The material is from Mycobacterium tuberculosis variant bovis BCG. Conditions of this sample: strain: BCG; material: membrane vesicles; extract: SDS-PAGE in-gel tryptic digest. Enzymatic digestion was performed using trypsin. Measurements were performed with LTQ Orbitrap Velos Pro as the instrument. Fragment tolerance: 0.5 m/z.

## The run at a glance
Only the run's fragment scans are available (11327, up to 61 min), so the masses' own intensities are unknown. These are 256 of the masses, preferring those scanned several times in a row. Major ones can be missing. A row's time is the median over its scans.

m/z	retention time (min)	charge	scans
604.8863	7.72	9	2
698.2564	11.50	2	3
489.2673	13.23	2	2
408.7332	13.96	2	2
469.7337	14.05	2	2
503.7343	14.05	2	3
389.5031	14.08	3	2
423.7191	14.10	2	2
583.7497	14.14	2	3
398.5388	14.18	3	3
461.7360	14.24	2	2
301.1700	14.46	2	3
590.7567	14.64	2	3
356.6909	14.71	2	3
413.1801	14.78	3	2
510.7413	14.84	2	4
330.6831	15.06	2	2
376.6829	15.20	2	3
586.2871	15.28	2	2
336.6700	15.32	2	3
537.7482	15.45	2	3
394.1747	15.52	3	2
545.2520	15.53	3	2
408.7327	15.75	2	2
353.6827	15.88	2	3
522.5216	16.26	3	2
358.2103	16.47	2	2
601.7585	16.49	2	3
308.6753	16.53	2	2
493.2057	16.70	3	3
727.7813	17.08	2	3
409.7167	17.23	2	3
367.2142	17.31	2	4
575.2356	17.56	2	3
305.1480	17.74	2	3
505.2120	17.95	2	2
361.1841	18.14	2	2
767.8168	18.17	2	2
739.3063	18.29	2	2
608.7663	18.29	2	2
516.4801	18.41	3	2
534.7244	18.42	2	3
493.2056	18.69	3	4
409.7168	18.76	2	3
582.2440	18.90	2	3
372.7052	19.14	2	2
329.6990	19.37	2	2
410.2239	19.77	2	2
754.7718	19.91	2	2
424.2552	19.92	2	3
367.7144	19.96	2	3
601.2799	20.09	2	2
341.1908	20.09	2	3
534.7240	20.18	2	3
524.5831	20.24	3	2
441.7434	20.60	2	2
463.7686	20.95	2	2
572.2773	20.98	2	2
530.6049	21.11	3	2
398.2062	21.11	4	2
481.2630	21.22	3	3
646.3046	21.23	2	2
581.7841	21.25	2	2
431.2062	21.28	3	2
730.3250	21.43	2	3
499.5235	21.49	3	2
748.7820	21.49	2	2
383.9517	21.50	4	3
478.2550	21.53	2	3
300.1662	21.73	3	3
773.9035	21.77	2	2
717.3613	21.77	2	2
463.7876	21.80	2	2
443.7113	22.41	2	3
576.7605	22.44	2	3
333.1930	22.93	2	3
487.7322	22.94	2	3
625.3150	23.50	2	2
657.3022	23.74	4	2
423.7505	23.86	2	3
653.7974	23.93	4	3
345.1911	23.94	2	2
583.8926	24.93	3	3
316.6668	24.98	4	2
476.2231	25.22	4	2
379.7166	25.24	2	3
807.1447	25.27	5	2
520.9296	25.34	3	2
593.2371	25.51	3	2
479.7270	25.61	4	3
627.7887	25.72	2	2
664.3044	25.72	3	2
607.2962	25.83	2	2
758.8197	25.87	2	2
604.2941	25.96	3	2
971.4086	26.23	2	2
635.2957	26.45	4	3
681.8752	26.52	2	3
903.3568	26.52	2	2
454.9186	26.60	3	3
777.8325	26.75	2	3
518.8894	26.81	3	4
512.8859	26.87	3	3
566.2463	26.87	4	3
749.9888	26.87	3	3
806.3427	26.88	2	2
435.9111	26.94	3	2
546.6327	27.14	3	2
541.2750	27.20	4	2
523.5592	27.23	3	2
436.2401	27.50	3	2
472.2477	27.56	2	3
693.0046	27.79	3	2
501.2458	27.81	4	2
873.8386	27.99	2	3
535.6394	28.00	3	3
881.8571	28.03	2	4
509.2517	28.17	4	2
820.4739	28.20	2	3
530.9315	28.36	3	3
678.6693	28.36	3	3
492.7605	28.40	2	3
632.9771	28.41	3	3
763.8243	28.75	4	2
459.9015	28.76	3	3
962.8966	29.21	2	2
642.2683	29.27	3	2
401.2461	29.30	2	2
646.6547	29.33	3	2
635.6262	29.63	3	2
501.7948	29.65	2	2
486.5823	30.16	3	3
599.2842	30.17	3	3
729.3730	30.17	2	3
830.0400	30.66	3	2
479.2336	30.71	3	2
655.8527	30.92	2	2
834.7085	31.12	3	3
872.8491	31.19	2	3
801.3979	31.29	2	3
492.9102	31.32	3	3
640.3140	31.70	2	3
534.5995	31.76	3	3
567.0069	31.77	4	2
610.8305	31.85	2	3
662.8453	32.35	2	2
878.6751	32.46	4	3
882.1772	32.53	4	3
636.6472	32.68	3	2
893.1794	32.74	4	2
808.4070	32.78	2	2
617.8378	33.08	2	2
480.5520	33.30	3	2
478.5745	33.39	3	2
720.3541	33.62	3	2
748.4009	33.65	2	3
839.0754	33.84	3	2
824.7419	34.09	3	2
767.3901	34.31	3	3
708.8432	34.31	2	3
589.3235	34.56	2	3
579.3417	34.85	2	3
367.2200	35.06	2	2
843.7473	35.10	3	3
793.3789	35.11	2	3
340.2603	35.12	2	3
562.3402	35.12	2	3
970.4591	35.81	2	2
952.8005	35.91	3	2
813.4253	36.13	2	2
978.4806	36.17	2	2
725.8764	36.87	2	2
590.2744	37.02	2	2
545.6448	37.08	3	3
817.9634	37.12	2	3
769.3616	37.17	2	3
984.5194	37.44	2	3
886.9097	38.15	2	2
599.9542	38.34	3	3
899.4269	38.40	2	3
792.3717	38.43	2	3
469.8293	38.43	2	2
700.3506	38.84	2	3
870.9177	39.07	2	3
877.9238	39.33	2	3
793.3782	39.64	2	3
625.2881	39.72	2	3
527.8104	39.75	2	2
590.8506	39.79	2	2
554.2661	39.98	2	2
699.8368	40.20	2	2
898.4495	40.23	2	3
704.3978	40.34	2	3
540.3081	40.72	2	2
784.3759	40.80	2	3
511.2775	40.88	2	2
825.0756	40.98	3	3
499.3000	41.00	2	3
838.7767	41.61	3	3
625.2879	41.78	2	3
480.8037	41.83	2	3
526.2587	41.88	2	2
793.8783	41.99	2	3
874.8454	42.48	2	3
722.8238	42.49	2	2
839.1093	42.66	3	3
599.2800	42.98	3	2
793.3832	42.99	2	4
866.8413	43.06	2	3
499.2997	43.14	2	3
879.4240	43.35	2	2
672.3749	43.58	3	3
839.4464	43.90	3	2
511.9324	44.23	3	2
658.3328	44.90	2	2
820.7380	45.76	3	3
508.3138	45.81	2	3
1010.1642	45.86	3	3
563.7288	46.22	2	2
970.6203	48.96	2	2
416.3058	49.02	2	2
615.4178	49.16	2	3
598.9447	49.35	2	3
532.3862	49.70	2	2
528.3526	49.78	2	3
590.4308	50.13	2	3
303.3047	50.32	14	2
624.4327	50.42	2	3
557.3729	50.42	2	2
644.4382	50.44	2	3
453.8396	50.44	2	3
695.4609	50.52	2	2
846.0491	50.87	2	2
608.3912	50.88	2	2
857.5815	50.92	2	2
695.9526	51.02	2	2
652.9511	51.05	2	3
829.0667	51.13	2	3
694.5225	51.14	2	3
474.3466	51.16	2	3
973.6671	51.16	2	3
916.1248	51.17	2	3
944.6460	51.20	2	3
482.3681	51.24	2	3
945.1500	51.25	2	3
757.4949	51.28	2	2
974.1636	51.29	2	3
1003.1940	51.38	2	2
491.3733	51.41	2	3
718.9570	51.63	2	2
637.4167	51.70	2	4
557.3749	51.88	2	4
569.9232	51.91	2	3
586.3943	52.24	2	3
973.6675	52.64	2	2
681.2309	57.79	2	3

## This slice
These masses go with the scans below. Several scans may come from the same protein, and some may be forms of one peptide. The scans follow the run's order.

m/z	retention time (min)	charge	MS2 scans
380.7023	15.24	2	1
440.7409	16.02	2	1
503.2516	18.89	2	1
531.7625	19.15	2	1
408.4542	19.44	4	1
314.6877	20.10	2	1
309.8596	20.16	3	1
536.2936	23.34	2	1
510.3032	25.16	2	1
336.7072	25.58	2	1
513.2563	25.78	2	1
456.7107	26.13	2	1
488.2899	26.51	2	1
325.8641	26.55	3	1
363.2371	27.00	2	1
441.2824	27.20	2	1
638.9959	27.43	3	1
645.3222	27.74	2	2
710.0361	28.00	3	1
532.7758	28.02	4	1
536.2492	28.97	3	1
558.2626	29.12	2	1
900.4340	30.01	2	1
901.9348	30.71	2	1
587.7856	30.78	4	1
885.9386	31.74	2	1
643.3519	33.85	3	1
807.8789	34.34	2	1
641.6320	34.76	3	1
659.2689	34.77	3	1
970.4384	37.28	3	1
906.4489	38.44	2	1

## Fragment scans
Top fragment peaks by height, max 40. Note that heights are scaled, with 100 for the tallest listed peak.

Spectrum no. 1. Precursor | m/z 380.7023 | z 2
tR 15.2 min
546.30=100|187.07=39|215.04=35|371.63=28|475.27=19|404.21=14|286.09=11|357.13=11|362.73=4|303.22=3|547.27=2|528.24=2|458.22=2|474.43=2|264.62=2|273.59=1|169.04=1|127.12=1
Rank 1: DVAATQR
Confidence in the match: 0.85
Peak assignments:
mz,ion
546.30,y5
187.07,a2
215.04,b2
371.63,prec-18^2+
475.27,y4
404.21,y3
286.09,b3
357.13,b4
303.22,y2
547.27,y5 13C
528.24,y5-18

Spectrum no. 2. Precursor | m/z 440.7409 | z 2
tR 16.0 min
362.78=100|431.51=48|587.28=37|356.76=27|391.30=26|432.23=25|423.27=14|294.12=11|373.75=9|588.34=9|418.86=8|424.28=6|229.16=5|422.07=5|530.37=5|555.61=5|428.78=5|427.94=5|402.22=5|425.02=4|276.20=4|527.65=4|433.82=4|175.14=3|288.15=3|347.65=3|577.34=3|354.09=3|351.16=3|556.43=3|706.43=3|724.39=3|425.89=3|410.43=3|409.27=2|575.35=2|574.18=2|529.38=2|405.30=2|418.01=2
Rank 1: VGHGQNIR
Confidence in the match: 0.99
Peak assignments:
mz,ion
362.78,y6^2+
431.51,prec-18^2+
587.28,y5
391.30,y7^2+
294.12,b3
588.34,y5 13C
530.37,y4
402.22,y3
276.20,b3-18
175.14,y1
288.15,y2
351.16,b4
724.39,y6

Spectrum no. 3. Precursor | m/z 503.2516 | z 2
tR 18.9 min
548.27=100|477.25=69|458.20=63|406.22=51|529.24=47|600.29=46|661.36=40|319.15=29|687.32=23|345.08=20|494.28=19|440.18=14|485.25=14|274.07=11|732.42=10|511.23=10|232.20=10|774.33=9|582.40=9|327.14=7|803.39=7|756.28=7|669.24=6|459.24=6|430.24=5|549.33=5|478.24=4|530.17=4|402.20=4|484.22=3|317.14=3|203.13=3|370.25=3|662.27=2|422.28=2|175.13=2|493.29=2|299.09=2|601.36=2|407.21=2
Rank 1: SDAALAASSGR
Confidence in the match: 0.99
Peak assignments:
mz,ion
548.27,y6
477.25,y5
458.20,b5
406.22,y4
529.24,b6
600.29,b7
661.36,y7
319.15,y3
687.32,b8
345.08,b4
494.28,prec-18^2+
440.18,b5-18
274.07,b3
732.42,y8
511.23,b6-18
232.20,y2
774.33,b9
582.40,b7-18
327.14,b4-18
756.28,b9-18
669.24,b8-18
430.24,a5
549.33,y6 13C
478.24,y5 13C
402.20,y9^2+
317.14,a4
203.13,b2
662.27,y7 13C
601.36,b7 13C
407.21,y4 13C

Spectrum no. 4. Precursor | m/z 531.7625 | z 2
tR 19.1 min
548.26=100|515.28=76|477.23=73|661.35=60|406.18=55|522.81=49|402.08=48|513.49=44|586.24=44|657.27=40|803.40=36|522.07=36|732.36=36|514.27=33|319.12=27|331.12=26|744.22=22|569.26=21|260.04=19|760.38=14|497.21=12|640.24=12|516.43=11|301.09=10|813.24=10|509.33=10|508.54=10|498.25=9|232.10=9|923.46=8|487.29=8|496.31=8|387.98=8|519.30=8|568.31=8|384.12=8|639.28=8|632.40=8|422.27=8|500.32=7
Relative to scan 3, the neutral mass is about 57.02 Da heavier. The peaks in common include that scan's y3, y4, y5, y6, y7 and y8. Moved by the same mass: that scan's b2 to 260.04, b3 to 331.12, b4 to 402.08, b5 to 515.28, b6 to 586.24.
Rank 1: [+57.0215]-SDAALAASSGR
Confidence in the match: 0.65
Alternatives: SD[+57.0215]AALAASSGR 0.05
The peaks do not settle the modification site.
Peak assignments (best match):
mz,ion
548.26,y6
515.28,b5
477.23,y5
661.35,y7
406.18,y4
522.81,prec-18^2+
402.08,b4
586.24,b6
657.27,b7
803.40,y9
732.36,y8
319.12,y3
331.12,b3
744.22,b8
260.04,b2
497.21,b5-18
516.43,b5 13C
301.09,y3-18
813.24,b9-18
232.10,y2 or a2
568.31,b6-18
384.12,b4-18
639.28,b7-18

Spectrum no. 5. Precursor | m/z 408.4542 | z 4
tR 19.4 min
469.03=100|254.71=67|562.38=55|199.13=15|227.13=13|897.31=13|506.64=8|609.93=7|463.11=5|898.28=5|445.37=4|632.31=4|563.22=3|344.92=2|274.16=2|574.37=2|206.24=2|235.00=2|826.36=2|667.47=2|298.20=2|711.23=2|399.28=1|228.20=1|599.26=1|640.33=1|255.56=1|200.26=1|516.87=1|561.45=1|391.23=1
Rank 1: IIADADTGHGGDPHVR
Confidence in the match: 0.99
Peak assignments:
mz,ion
469.03,y14^3+
254.71,y4^2+
562.38,b12^2+
199.13,a2
227.13,b2
506.64,y15^3+
609.93,y12^2+
445.37,y13^3+
344.92,y10^3+
274.16,y2

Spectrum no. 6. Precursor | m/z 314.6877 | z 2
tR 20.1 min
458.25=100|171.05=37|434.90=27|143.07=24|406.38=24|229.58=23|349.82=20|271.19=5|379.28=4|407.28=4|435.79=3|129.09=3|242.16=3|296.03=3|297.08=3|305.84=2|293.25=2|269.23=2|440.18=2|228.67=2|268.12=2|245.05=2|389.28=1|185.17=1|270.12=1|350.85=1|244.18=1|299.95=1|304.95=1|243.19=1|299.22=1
Rank 1: unassigned

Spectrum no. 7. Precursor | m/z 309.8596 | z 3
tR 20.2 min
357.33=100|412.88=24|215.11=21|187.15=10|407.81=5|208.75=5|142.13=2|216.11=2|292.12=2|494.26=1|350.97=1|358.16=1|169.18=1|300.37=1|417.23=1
Rank 1: LTPAEIKR
Confidence in the match: 0.90
Peak assignments:
mz,ion
357.33,y6^2+
215.11,b2
187.15,a2
407.81,y7^2+
208.75,y3^2+

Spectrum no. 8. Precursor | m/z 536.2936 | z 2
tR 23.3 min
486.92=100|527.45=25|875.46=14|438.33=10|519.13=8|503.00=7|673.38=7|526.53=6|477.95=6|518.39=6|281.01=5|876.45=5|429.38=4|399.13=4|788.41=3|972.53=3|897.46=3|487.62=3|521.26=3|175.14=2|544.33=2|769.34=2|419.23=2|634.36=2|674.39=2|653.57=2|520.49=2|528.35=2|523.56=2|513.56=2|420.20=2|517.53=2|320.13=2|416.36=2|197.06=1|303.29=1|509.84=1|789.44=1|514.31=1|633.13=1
Rank 1: VPSDEQIKR
Confidence in the match: 0.99
Peak assignments:
mz,ion
486.92,y8^2+
527.45,prec-18^2+
875.46,y7
438.33,y7^2+
673.38,y5
876.45,y7 13C
429.38,y7-18^2+
399.13,b4
788.41,y6
972.53,y8
897.46,b8
175.14,y1
544.33,y4
769.34,b7
674.39,y5 13C
789.44,y6 13C

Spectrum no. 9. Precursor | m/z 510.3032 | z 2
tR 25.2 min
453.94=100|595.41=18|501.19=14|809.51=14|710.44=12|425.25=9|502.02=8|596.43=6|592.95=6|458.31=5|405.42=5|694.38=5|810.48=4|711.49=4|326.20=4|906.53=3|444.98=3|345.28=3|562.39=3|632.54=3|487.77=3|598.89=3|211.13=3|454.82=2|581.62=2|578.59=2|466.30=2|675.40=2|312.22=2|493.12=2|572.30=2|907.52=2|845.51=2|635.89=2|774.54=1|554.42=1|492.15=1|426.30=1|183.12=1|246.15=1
Rank 1: IPVDHIVAR
Confidence in the match: 0.99
Peak assignments:
mz,ion
453.94,y8^2+
595.41,y5
501.19,prec-18^2+
809.51,y7
710.44,y6
425.25,b4
596.43,y5 13C
458.31,y4
405.42,y7^2+
810.48,y7 13C
711.49,y6 13C
906.53,y8
345.28,y3
562.39,b5
211.13,b2
675.40,b6
907.52,y8 13C
845.51,b8
774.54,b7
426.30,b4 13C
246.15,y2

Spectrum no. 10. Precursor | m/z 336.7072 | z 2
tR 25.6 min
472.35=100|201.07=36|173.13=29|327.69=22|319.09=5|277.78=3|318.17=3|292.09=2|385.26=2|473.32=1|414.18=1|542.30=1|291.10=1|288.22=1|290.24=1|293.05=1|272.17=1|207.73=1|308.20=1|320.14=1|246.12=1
Rank 1: no confident match

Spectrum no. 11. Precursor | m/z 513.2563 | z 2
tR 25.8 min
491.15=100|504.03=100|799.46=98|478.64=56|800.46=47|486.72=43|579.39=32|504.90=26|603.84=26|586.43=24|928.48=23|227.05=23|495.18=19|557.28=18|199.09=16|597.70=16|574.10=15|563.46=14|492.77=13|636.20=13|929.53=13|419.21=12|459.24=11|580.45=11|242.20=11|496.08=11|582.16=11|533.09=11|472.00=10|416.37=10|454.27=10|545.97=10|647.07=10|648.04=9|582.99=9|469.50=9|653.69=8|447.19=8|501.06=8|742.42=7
Rank 1: PEGYYQIR
Confidence in the match: 0.99
Peak assignments:
mz,ion
504.03,prec-18^2+
799.46,y6
800.46,y6 13C
579.39,y4
928.48,y7
227.05,b2
199.09,a2
929.53,y7 13C
580.45,y4 13C
416.37,y3
447.19,b4
742.42,y5

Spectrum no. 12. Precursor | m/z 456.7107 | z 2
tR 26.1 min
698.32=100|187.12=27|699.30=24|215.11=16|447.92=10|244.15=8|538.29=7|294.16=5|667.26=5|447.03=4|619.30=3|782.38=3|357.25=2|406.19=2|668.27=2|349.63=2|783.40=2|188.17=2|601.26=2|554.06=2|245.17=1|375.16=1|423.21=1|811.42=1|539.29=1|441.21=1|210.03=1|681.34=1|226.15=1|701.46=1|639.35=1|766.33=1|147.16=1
Rank 1: no peptide assigned

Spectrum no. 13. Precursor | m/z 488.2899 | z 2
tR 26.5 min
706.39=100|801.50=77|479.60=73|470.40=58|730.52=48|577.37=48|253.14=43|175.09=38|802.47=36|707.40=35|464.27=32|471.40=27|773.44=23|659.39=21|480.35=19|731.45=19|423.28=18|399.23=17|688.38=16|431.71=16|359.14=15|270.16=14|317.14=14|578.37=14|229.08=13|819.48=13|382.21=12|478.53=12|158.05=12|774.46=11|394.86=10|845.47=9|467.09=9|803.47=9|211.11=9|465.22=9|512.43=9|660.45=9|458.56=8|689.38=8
Rank 1: LRELFAAR
Confidence in the match: 0.99
Peak assignments:
mz,ion
706.39,y6
801.50,b7
479.60,prec-18^2+
730.52,b6
577.37,y5
253.14,b2-17
175.09,y1
802.47,b7 13C
707.40,y6 13C
464.27,y4
773.44,a7
659.39,b5
731.45,b6 13C
399.23,b3
688.38,y6-18
431.71,y7^2+
270.16,b2
317.14,y3
578.37,y5 13C
229.08,y2-17
382.21,b3-17
158.05,y1-17
845.47,y7-17
465.22,y4 13C
512.43,b4
660.45,b5 13C

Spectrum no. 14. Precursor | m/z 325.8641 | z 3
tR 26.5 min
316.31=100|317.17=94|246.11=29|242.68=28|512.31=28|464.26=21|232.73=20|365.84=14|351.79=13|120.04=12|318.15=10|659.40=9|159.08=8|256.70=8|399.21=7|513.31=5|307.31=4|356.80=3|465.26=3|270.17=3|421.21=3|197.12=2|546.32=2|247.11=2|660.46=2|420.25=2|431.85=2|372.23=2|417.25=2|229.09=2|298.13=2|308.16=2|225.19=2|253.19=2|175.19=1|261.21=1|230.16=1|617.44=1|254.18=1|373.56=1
The same neutral mass as scan 13, in a different charge state and at about the same time. Recurring here: scan 13's b2, b3, b4, b5, y3 and y4.
Rank 1: LRELFAAR
Confidence in the match: 0.99
Peak assignments:
mz,ion
317.17,y3
246.11,y2
512.31,b4
464.26,y4
232.73,y4^2+
365.84,b6^2+
120.04,Imm-F
659.40,b5
159.08,y3^2+
256.70,b4^2+
399.21,b3
513.31,b4 13C
356.80,b6-18^2+
465.26,y4 13C
270.17,b2
660.46,b5 13C

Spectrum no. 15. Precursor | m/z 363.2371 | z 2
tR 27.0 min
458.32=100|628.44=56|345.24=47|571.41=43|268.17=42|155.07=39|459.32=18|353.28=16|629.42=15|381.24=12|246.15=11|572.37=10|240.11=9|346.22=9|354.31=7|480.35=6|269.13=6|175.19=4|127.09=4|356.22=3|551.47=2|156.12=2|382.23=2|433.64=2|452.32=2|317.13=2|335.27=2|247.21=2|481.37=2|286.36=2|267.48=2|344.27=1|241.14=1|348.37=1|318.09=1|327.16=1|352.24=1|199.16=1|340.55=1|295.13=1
Rank 1: PGIIVAR
Confidence in the match: 0.99
Peak assignments:
mz,ion
458.32,y4
628.44,y6
345.24,y3
571.41,y5
268.17,b3
155.07,b2
459.32,y4 13C
353.28,a4
629.42,y6 13C
381.24,b4
246.15,y2
572.37,y5 13C
240.11,a3
480.35,b5
175.19,y1
127.09,a2
551.47,b6
382.23,b4 13C
481.37,b5 13C

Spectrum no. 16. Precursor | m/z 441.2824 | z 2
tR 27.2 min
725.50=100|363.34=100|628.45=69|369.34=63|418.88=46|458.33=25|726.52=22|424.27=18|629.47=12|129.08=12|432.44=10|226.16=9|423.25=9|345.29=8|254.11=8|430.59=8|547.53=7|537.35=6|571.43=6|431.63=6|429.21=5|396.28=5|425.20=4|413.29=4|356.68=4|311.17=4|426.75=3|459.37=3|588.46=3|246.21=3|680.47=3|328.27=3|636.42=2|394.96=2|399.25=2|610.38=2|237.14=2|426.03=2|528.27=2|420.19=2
Compared with scan 15, this peptide measures about 156.09 Da heavier. The peaks in common include that scan's y2, y3, y4, y5 and y6. Shifted by that mass: scan 15's b2 to 311.17 (b3 here), b3 to 424.27 (b4 here), b4 to 537.35 (b5 here), b5 to 636.42 (b6 here).
Rank 1: [+57.0215]-VPGIIVAR
Confidence in the match: 0.75
Peak assignments:
mz,ion
725.50,y7
363.34,y7^2+
628.45,y6
458.33,y4
726.52,y7 13C
424.27,b4
629.47,y6 13C
129.08,a1
432.44,prec-18^2+
226.16,a2
345.29,y3
254.11,b2
537.35,b5
571.43,y5
396.28,a4
425.20,b4 13C
311.17,b3
459.37,y4 13C
246.21,y2
328.27,y3-17
636.42,b6
610.38,y6-18

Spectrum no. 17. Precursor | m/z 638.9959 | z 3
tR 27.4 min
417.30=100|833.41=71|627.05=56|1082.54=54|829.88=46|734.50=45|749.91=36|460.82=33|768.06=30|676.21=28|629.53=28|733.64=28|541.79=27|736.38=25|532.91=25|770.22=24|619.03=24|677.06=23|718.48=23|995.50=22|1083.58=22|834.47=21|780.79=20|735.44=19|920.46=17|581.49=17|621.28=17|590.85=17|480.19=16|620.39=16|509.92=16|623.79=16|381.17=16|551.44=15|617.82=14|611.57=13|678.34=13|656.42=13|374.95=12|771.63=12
Rank 1: KSITTFGPYSPGQAVSM[+15.9949]K
Confidence in the match: 0.99
Peak assignments:
mz,ion
833.41,y8
1082.54,b10
734.50,y14-18^2+
460.82,y9^2+
768.06,b15^2+
541.79,b10^2+
736.38,y7
532.91,b10-18^2+
619.03,b12^2+
718.48,b14^2+ or b7-17
995.50,b9
834.47,y8 13C
920.46,y9
581.49,b11-18^2+
480.19,y4
381.17,y3
551.44,y5
678.34,b6

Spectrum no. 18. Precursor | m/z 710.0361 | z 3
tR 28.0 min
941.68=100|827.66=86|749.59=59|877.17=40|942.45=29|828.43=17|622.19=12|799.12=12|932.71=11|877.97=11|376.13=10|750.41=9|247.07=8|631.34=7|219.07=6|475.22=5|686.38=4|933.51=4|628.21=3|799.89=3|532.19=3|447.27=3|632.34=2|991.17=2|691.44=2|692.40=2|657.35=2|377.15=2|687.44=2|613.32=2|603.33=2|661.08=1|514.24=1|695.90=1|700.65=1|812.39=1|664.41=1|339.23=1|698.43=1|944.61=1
Rank 1: FVEVGVPGYHIEDQRPGTK
Confidence in the match: 0.99
Peak assignments:
mz,ion
941.68,y17^2+
827.66,y15^2+
749.59,y13^2+
877.17,y16^2+
799.12,y14^2+
932.71,y17-18^2+ or b17-17^2+
376.13,b3
247.07,b2
631.34,b6
219.07,a2
475.22,b4
686.38,y6
532.19,b5
447.27,a4
632.34,b6 13C
991.17,y18^2+
377.15,b3 13C
687.44,y6 13C

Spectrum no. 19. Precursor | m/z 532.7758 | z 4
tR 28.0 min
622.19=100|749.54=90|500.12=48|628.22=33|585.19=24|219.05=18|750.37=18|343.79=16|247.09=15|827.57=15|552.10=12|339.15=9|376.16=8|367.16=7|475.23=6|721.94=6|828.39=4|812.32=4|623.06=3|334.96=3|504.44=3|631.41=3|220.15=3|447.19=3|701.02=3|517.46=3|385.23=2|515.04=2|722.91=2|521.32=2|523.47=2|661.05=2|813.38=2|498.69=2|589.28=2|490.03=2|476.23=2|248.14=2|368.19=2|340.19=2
The same neutral mass as scan 18, in a different charge state and at about the same time. Shared peaks include scan 18's b2, b3, b4, b6, y13^2+ and y15^2+.
Rank 1: FVEVGVPGYHIEDQRPGTK
Confidence in the match: 0.90
Peak assignments:
mz,ion
749.54,y13^2+
500.12,y13^3+
628.22,y17^3+
585.19,y16^3+
219.05,a2
343.79,y6^2+
247.09,b2
827.57,y15^2+
552.10,y15^3+
376.16,b3
475.23,b4
721.94,b13^2+
631.41,b6
447.19,a4
701.02,y12^2+
385.23,y4-17
476.23,b4 13C

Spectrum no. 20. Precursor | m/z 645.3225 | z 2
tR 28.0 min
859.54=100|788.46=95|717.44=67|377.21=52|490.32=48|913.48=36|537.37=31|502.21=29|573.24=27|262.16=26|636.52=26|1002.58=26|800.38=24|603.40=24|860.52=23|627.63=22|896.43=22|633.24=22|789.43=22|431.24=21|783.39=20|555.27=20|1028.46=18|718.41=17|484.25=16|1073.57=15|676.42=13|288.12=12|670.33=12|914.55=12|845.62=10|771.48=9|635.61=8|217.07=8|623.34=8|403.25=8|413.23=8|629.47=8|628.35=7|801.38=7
Rank 1: TDAE[+14.0157]AANLIDSR
Confidence in the match: 0.90
Peak assignments:
mz,ion
859.54,y8
788.46,y7
717.44,y6
377.21,y3
490.32,y4
913.48,b9
537.37,y10^2+
502.21,b5
573.24,b6
262.16,y2
636.52,prec-18^2+
1002.58,y9
800.38,b8
603.40,y5
860.52,y8 13C
896.43,b9-17
789.43,y7 13C
431.24,b4
783.39,b8-17
555.27,b6-18
1028.46,b10
718.41,y6 13C
484.25,b5-18
1073.57,y10
288.12,b3
670.33,b7-17
914.55,b9 13C
217.07,b2
403.25,a4
413.23,b4-18
801.38,b8 13C

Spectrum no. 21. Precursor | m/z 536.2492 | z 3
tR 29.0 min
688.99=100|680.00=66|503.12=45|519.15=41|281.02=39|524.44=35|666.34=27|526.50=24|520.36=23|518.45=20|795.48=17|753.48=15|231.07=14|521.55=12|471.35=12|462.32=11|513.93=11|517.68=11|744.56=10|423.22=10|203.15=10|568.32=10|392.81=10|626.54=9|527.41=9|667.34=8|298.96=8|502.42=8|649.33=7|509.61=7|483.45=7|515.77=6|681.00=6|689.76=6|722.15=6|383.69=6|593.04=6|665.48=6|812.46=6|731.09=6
Rank 1: TEVHTPFEQDFEK
Confidence in the match: 0.99
Peak assignments:
mz,ion
688.99,y11^2+
680.00,y11-18^2+
666.34,y5
526.50,b9-18^2+
795.48,y6
753.48,y12^2+
231.07,b2
471.35,b8^2+
462.32,b8-18^2+
744.56,y12-18^2+
423.22,y3
203.15,a2
568.32,b5
667.34,y5 13C
649.33,y5-17
593.04,b10^2+
665.48,b6
812.46,b7
731.09,b12^2+

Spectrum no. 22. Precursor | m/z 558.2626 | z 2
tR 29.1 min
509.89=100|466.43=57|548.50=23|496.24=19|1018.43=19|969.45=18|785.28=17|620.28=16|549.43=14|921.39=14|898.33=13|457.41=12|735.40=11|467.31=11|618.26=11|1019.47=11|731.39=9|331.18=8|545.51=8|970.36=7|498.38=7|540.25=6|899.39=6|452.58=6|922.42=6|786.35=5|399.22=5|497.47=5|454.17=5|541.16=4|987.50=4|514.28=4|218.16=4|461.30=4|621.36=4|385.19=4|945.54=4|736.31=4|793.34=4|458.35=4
Rank 1: PPWDC[+57.0215]ELAK
Confidence in the match: 0.99
Peak assignments:
mz,ion
509.89,y8^2+
496.24,b4
1018.43,y8
969.45,b8
785.28,b6
620.28,y5
921.39,y7
898.33,b7
735.40,y6
1019.47,y8 13C
331.18,y3
970.36,b8 13C
899.39,b7 13C
922.42,y7 13C
786.35,b6 13C
218.16,y2
461.30,y7^2+
621.36,y5 13C
736.31,y6 13C

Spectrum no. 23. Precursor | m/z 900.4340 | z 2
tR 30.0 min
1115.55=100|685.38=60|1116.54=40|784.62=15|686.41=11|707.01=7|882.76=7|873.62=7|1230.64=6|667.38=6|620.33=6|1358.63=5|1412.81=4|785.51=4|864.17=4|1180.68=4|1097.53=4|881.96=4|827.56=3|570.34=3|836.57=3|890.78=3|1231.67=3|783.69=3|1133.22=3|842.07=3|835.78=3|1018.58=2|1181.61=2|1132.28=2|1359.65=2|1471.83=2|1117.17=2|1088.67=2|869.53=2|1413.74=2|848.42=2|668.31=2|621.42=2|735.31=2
Relative to scan 22, this peptide measures about 684.34 Da heavier. Recurring here: scan 22's y5, y6 and y8. Moved by the same mass: scan 22's b4 to 1180.68 (b11 here).
Rank 1: AKELGADPPWDC[+57.0215]ELAK
Confidence in the match: 0.99
Peak assignments:
mz,ion
1115.55,y9
685.38,b7
1116.54,y9 13C
686.41,b7 13C
1230.64,y10
667.38,b7-18
620.33,y5
1358.63,y12
1180.68,b11
1097.53,y9-18
570.34,b6
1231.67,y10 13C
1018.58,y8
1181.61,b11 13C
1359.65,y12 13C
1471.83,y13
621.42,y5 13C
735.31,y6

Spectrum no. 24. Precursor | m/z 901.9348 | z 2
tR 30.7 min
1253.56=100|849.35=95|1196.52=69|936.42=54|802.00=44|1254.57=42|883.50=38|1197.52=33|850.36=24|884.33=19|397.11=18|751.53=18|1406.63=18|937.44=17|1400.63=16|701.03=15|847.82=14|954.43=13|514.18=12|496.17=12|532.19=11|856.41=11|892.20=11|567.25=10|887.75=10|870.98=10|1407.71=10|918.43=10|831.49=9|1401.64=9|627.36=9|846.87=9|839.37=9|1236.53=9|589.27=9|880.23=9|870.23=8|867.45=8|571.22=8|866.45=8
Rank 1: SITTFGPYSPGQAVSM[+31.9898]K
Confidence in the match: 0.90
Peak assignments:
mz,ion
1253.56,y12
849.35,y8
1196.52,y11
936.42,y9
802.00,y15^2+
1254.57,y12 13C
1197.52,y11 13C
850.36,y8 13C
397.11,y3
751.53,y14^2+
1406.63,b14
937.44,y9 13C
1400.63,y13
701.03,y13^2+
954.43,b9
496.17,y4
532.19,b5-18
567.25,y5
1407.71,b14 13C
918.43,y9-18
1401.64,y13 13C
627.36,y12^2+
839.37,a8
1236.53,b12
589.27,b6-18
867.45,b8

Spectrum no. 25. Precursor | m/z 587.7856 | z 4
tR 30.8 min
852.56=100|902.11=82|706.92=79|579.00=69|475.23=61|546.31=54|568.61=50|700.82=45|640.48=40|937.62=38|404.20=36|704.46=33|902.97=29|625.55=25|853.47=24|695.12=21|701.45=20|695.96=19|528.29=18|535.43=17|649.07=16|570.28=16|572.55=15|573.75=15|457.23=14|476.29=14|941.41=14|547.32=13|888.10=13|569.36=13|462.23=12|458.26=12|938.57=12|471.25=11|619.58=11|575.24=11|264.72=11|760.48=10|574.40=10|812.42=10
Against scan 1, this peptide measures about 1587.72 Da heavier. Shared peaks include that scan's y3, y4 and y5.
Rank 1: TEVHTPFEQDFEKDVAATQR
Confidence in the match: 0.99
Peak assignments:
mz,ion
852.56,b14^2+
902.11,b15^2+
706.92,y18^3+
475.23,y4
546.31,y5
640.48,y11^2+
937.62,b16^2+
404.20,y3
704.46,y12^2+
625.55,b16^3+
528.29,y5-18
535.43,b9^2+
457.23,y4-18
476.29,y4 13C
941.41,b8 or y16^2+
547.32,y5 13C
471.25,b8^2+
760.48,y7
812.42,b7

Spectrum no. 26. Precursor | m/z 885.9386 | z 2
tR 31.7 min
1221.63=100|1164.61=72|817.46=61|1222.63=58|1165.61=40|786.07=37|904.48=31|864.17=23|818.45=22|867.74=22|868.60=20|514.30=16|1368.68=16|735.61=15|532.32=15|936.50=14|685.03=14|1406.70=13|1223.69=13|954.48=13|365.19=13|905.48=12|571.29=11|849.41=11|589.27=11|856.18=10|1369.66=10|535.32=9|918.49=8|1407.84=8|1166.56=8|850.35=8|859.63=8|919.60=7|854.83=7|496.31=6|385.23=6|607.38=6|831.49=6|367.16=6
Relative to scan 24, this peptide measures about 31.99 Da lighter. Shared peaks include that scan's b9 and b14. Moved by the same mass: that scan's y3 to 365.19, y5 to 535.32, y8 to 817.46, y9 to 904.48, y11 to 1164.61.
Rank 1: SITTFGPYSPGQAVSMK
Confidence in the match: 0.99
Peak assignments:
mz,ion
1221.63,y12
1164.61,y11
817.46,y8
1222.63,y12 13C
1165.61,y11 13C
786.07,y15^2+
904.48,y9
818.45,y8 13C
1368.68,y13
735.61,y14^2+
532.32,b5-18
936.50,b9-18
685.03,y13^2+
1406.70,b14
954.48,b9
365.19,y3
905.48,y9 13C
849.41,b8-18
589.27,b6-18
1369.66,y13 13C
535.32,y5
1407.84,b14 13C
385.23,b4-18
607.38,b6

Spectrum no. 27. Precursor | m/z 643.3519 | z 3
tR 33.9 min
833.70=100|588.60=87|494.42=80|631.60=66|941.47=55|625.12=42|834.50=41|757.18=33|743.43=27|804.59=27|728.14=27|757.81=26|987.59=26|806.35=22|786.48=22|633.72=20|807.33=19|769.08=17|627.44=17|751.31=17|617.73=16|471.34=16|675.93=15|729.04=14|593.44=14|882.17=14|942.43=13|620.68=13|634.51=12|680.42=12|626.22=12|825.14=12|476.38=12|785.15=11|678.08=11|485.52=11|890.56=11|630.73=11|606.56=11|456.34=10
Rank 1: not identified

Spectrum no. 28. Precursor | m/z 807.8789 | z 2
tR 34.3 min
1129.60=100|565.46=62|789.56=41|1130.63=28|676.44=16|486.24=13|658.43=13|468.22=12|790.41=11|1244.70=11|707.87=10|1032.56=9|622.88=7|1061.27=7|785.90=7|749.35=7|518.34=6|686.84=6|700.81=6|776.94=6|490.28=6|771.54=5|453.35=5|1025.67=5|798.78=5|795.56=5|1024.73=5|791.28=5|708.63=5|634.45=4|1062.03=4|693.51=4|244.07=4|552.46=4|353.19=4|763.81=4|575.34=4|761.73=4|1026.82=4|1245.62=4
Rank 1: ELGADPPWDC[+57.0215]E[+14.0157]LAK
Confidence in the match: 0.80
Peak assignments:
mz,ion
1129.60,y9
565.46,y9^2+
1130.63,y9 13C
486.24,b5
658.43,y11^2+
468.22,b5-18
1244.70,y10
1032.56,y8
622.88,y10^2+
749.35,y6
686.84,y12^2+
634.45,y5
353.19,b4-18
1245.62,y10 13C

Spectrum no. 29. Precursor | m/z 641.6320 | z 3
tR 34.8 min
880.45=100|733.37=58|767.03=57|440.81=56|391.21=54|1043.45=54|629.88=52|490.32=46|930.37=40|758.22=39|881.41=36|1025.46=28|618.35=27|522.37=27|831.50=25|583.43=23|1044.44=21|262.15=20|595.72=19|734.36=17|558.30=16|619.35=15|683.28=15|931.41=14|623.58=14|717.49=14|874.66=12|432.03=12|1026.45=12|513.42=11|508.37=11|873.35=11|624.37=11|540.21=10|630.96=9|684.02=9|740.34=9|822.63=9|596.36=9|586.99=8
Rank 1: EDGQQSIDGIFDQVESR
Confidence in the match: 0.99
Peak assignments:
mz,ion
880.45,y7
733.37,y6
767.03,b14^2+
440.81,y7^2+
391.21,y3
1043.45,b10
490.32,y4
930.37,b9
758.22,b7 or b14-18^2+
881.41,y7 13C
1025.46,b10-18
618.35,y5
522.37,b10^2+
831.50,b15^2+
583.43,y10^2+
1044.44,b10 13C
262.15,y2
595.72,b11^2+
734.36,y6 13C
558.30,b5
619.35,y5 13C
683.28,y12^2+
931.41,b9 13C
717.49,b13^2+
1026.45,b10-18 13C
513.42,b10-18^2+
873.35,b8
540.21,b5-18
740.34,b7-18
822.63,b15-18^2+
586.99,b11-18^2+

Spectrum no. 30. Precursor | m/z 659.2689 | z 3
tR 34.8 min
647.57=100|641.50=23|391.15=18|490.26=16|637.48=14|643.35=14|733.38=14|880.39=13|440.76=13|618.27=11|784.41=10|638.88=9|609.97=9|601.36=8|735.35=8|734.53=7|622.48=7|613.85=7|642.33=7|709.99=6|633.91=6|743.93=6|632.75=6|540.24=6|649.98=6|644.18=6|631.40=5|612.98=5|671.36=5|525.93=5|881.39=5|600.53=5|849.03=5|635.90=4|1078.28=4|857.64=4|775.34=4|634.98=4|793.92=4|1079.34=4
Against scan 29, the neutral mass is about 52.91 Da heavier. The peaks in common include that scan's y3, y4, y5, y6, y7 and y7^2+. Shifted by that mass, divided by the ion's charge: that scan's b13^2+ to 743.93, y10^2+ to 609.97, y12^2+ to 709.99.
Rank 1: EDGQQSIDGIFDQVESR and an iron(III) ion in place of three protons (+52.911 Da), position not fixed by the fragments
Confidence in the match: 0.90
Peak assignments:
mz,ion
391.15,y3
490.26,y4
733.38,y6
880.39,y7
440.76,y7^2+
618.27,y5
784.41,b14-18^2+
609.97,y10^2+
734.53,y6 13C
709.99,y12^2+
743.93,b13^2+
525.93,y9^2+
881.39,y7 13C

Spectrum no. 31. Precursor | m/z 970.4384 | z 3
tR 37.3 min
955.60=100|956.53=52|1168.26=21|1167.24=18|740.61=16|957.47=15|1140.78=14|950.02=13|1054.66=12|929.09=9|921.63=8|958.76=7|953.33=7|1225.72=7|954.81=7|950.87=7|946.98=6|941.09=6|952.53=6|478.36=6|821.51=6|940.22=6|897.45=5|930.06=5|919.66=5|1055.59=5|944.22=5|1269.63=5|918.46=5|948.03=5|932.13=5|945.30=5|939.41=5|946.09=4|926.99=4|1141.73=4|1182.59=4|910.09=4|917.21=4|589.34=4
Rank 1: GSSTEDPGPDLASYPLSQVPDDAAVLVR + an iron(III) ion in place of three protons (+52.911 Da) (site open)
Confidence in the match: 0.40
Peak assignments:
mz,ion
955.60,y9
956.53,y9 13C
1168.26,b23-18^2+
1167.24,y22^2+
740.61,y14^2+
1054.66,y10
478.36,y9^2+
1055.59,y10 13C
1269.63,y12
1182.59,y11

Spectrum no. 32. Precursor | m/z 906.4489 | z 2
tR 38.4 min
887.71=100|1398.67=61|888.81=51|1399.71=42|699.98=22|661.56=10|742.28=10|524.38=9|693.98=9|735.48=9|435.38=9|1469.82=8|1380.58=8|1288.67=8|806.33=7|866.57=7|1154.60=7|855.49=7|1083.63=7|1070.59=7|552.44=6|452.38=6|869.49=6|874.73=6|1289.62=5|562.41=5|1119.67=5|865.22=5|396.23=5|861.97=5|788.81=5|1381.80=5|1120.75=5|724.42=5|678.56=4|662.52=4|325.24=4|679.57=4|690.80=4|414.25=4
Rank 1: SLAAAPFADILW[+31.9898]M[+15.9949]ETK
Confidence in the match: 0.90
Peak assignments:
mz,ion
1398.67,y11
1399.71,y11 13C
699.98,y11^2+
742.28,y5
524.38,y4
735.48,y12^2+
1469.82,y12
1288.67,b12
1154.60,y9
855.49,y6
1083.63,y8
1070.59,b11
1289.62,b12 13C
396.23,b5-18
724.42,y5-18
325.24,b4-18
414.25,b5

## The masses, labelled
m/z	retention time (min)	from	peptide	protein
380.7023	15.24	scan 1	DVAATQR	icl2 (or a close relative)
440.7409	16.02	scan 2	VGHGQNIR	glnA4
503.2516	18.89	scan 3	SDAALAASSGR	icl2 (or a close relative)
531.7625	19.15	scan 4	[+57.0215]-SDAALAASSGR (uncertain)	icl2 (or a close relative), if the peptide is right
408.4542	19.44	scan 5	IIADADTGHGGDPHVR	icl2
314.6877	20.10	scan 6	unlabelled	-
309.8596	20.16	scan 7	LTPAEIKR	Succinate dehydrogenase (A0A045J128)
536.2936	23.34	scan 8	VPSDEQIKR	icl2 (or a close relative)
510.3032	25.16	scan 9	IPVDHIVAR	icl2 (or a close relative)
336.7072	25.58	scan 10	unlabelled	-
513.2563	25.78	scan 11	PEGYYQIR	icl2 (or a close relative)
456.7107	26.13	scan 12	unlabelled	-
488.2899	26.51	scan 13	LRELFAAR	icl2 (or a close relative)
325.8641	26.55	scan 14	LRELFAAR	icl2 (or a close relative)
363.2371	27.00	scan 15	PGIIVAR	icl2 (or a close relative)
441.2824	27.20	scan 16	[+57.0215]-VPGIIVAR (uncertain)	icl2 (or a close relative), if the peptide is right
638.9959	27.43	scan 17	KSITTFGPYSPGQAVSM[+15.9949]K	icl2 (or a close relative)
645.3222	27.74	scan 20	TDAE[+14.0157]AANLIDSR	icl2 (or a close relative)
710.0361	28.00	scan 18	FVEVGVPGYHIEDQRPGTK	icl2 (or a close relative)
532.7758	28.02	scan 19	FVEVGVPGYHIEDQRPGTK	icl2 (or a close relative)
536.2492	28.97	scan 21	TEVHTPFEQDFEK	icl2 (or a close relative)
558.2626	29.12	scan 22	PPWDC[+57.0215]ELAK	icl2 (or a close relative)
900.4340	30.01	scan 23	AKELGADPPWDC[+57.0215]ELAK	icl2 (or a close relative)
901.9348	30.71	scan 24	SITTFGPYSPGQAVSM[+31.9898]K	icl2 (or a close relative)
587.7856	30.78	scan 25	TEVHTPFEQDFEKDVAATQR	icl2 (or a close relative)
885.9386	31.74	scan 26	SITTFGPYSPGQAVSMK	icl2 (or a close relative)
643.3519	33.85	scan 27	unlabelled	-
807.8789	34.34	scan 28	ELGADPPWDC[+57.0215]E[+14.0157]LAK (uncertain)	icl2 (or a close relative), if the peptide is right
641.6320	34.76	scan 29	EDGQQSIDGIFDQVESR	icl2
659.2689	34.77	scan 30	EDGQQSIDGIFDQVESR + an iron(III) ion in place of three protons (+52.911 Da) (site open)	icl2
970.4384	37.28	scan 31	GSSTEDPGPDLASYPLSQVPDDAAVLVR, carrying an iron(III) ion in place of three protons (+52.911 Da) at an undetermined site (only a guess)	icl2 (or a close relative), if the peptide is right
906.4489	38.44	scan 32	SLAAAPFADILW[+31.9898]M[+15.9949]ETK	icl2 (or a close relative)

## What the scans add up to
- Scans 1, 3, 5, 8, 9, 11, 13, 14, 15, 17, 18, 19, 20, 21, 22, 23, 24, 25, 26, 29, 30 and 32: 18 peptides of Isocitrate lyase 2 (icl2, Q8VJU4). These scans cover residues 8-27, 53-61, 71-96, 174-189, 195-213, 224-232, 246-264, 341-357, 412-427, 429-436, 446-461 and 574-584 of its 766 residues. 16 of the peptides could also come from a close relative. Scans 4, 16, 28 and 31 may belong here too.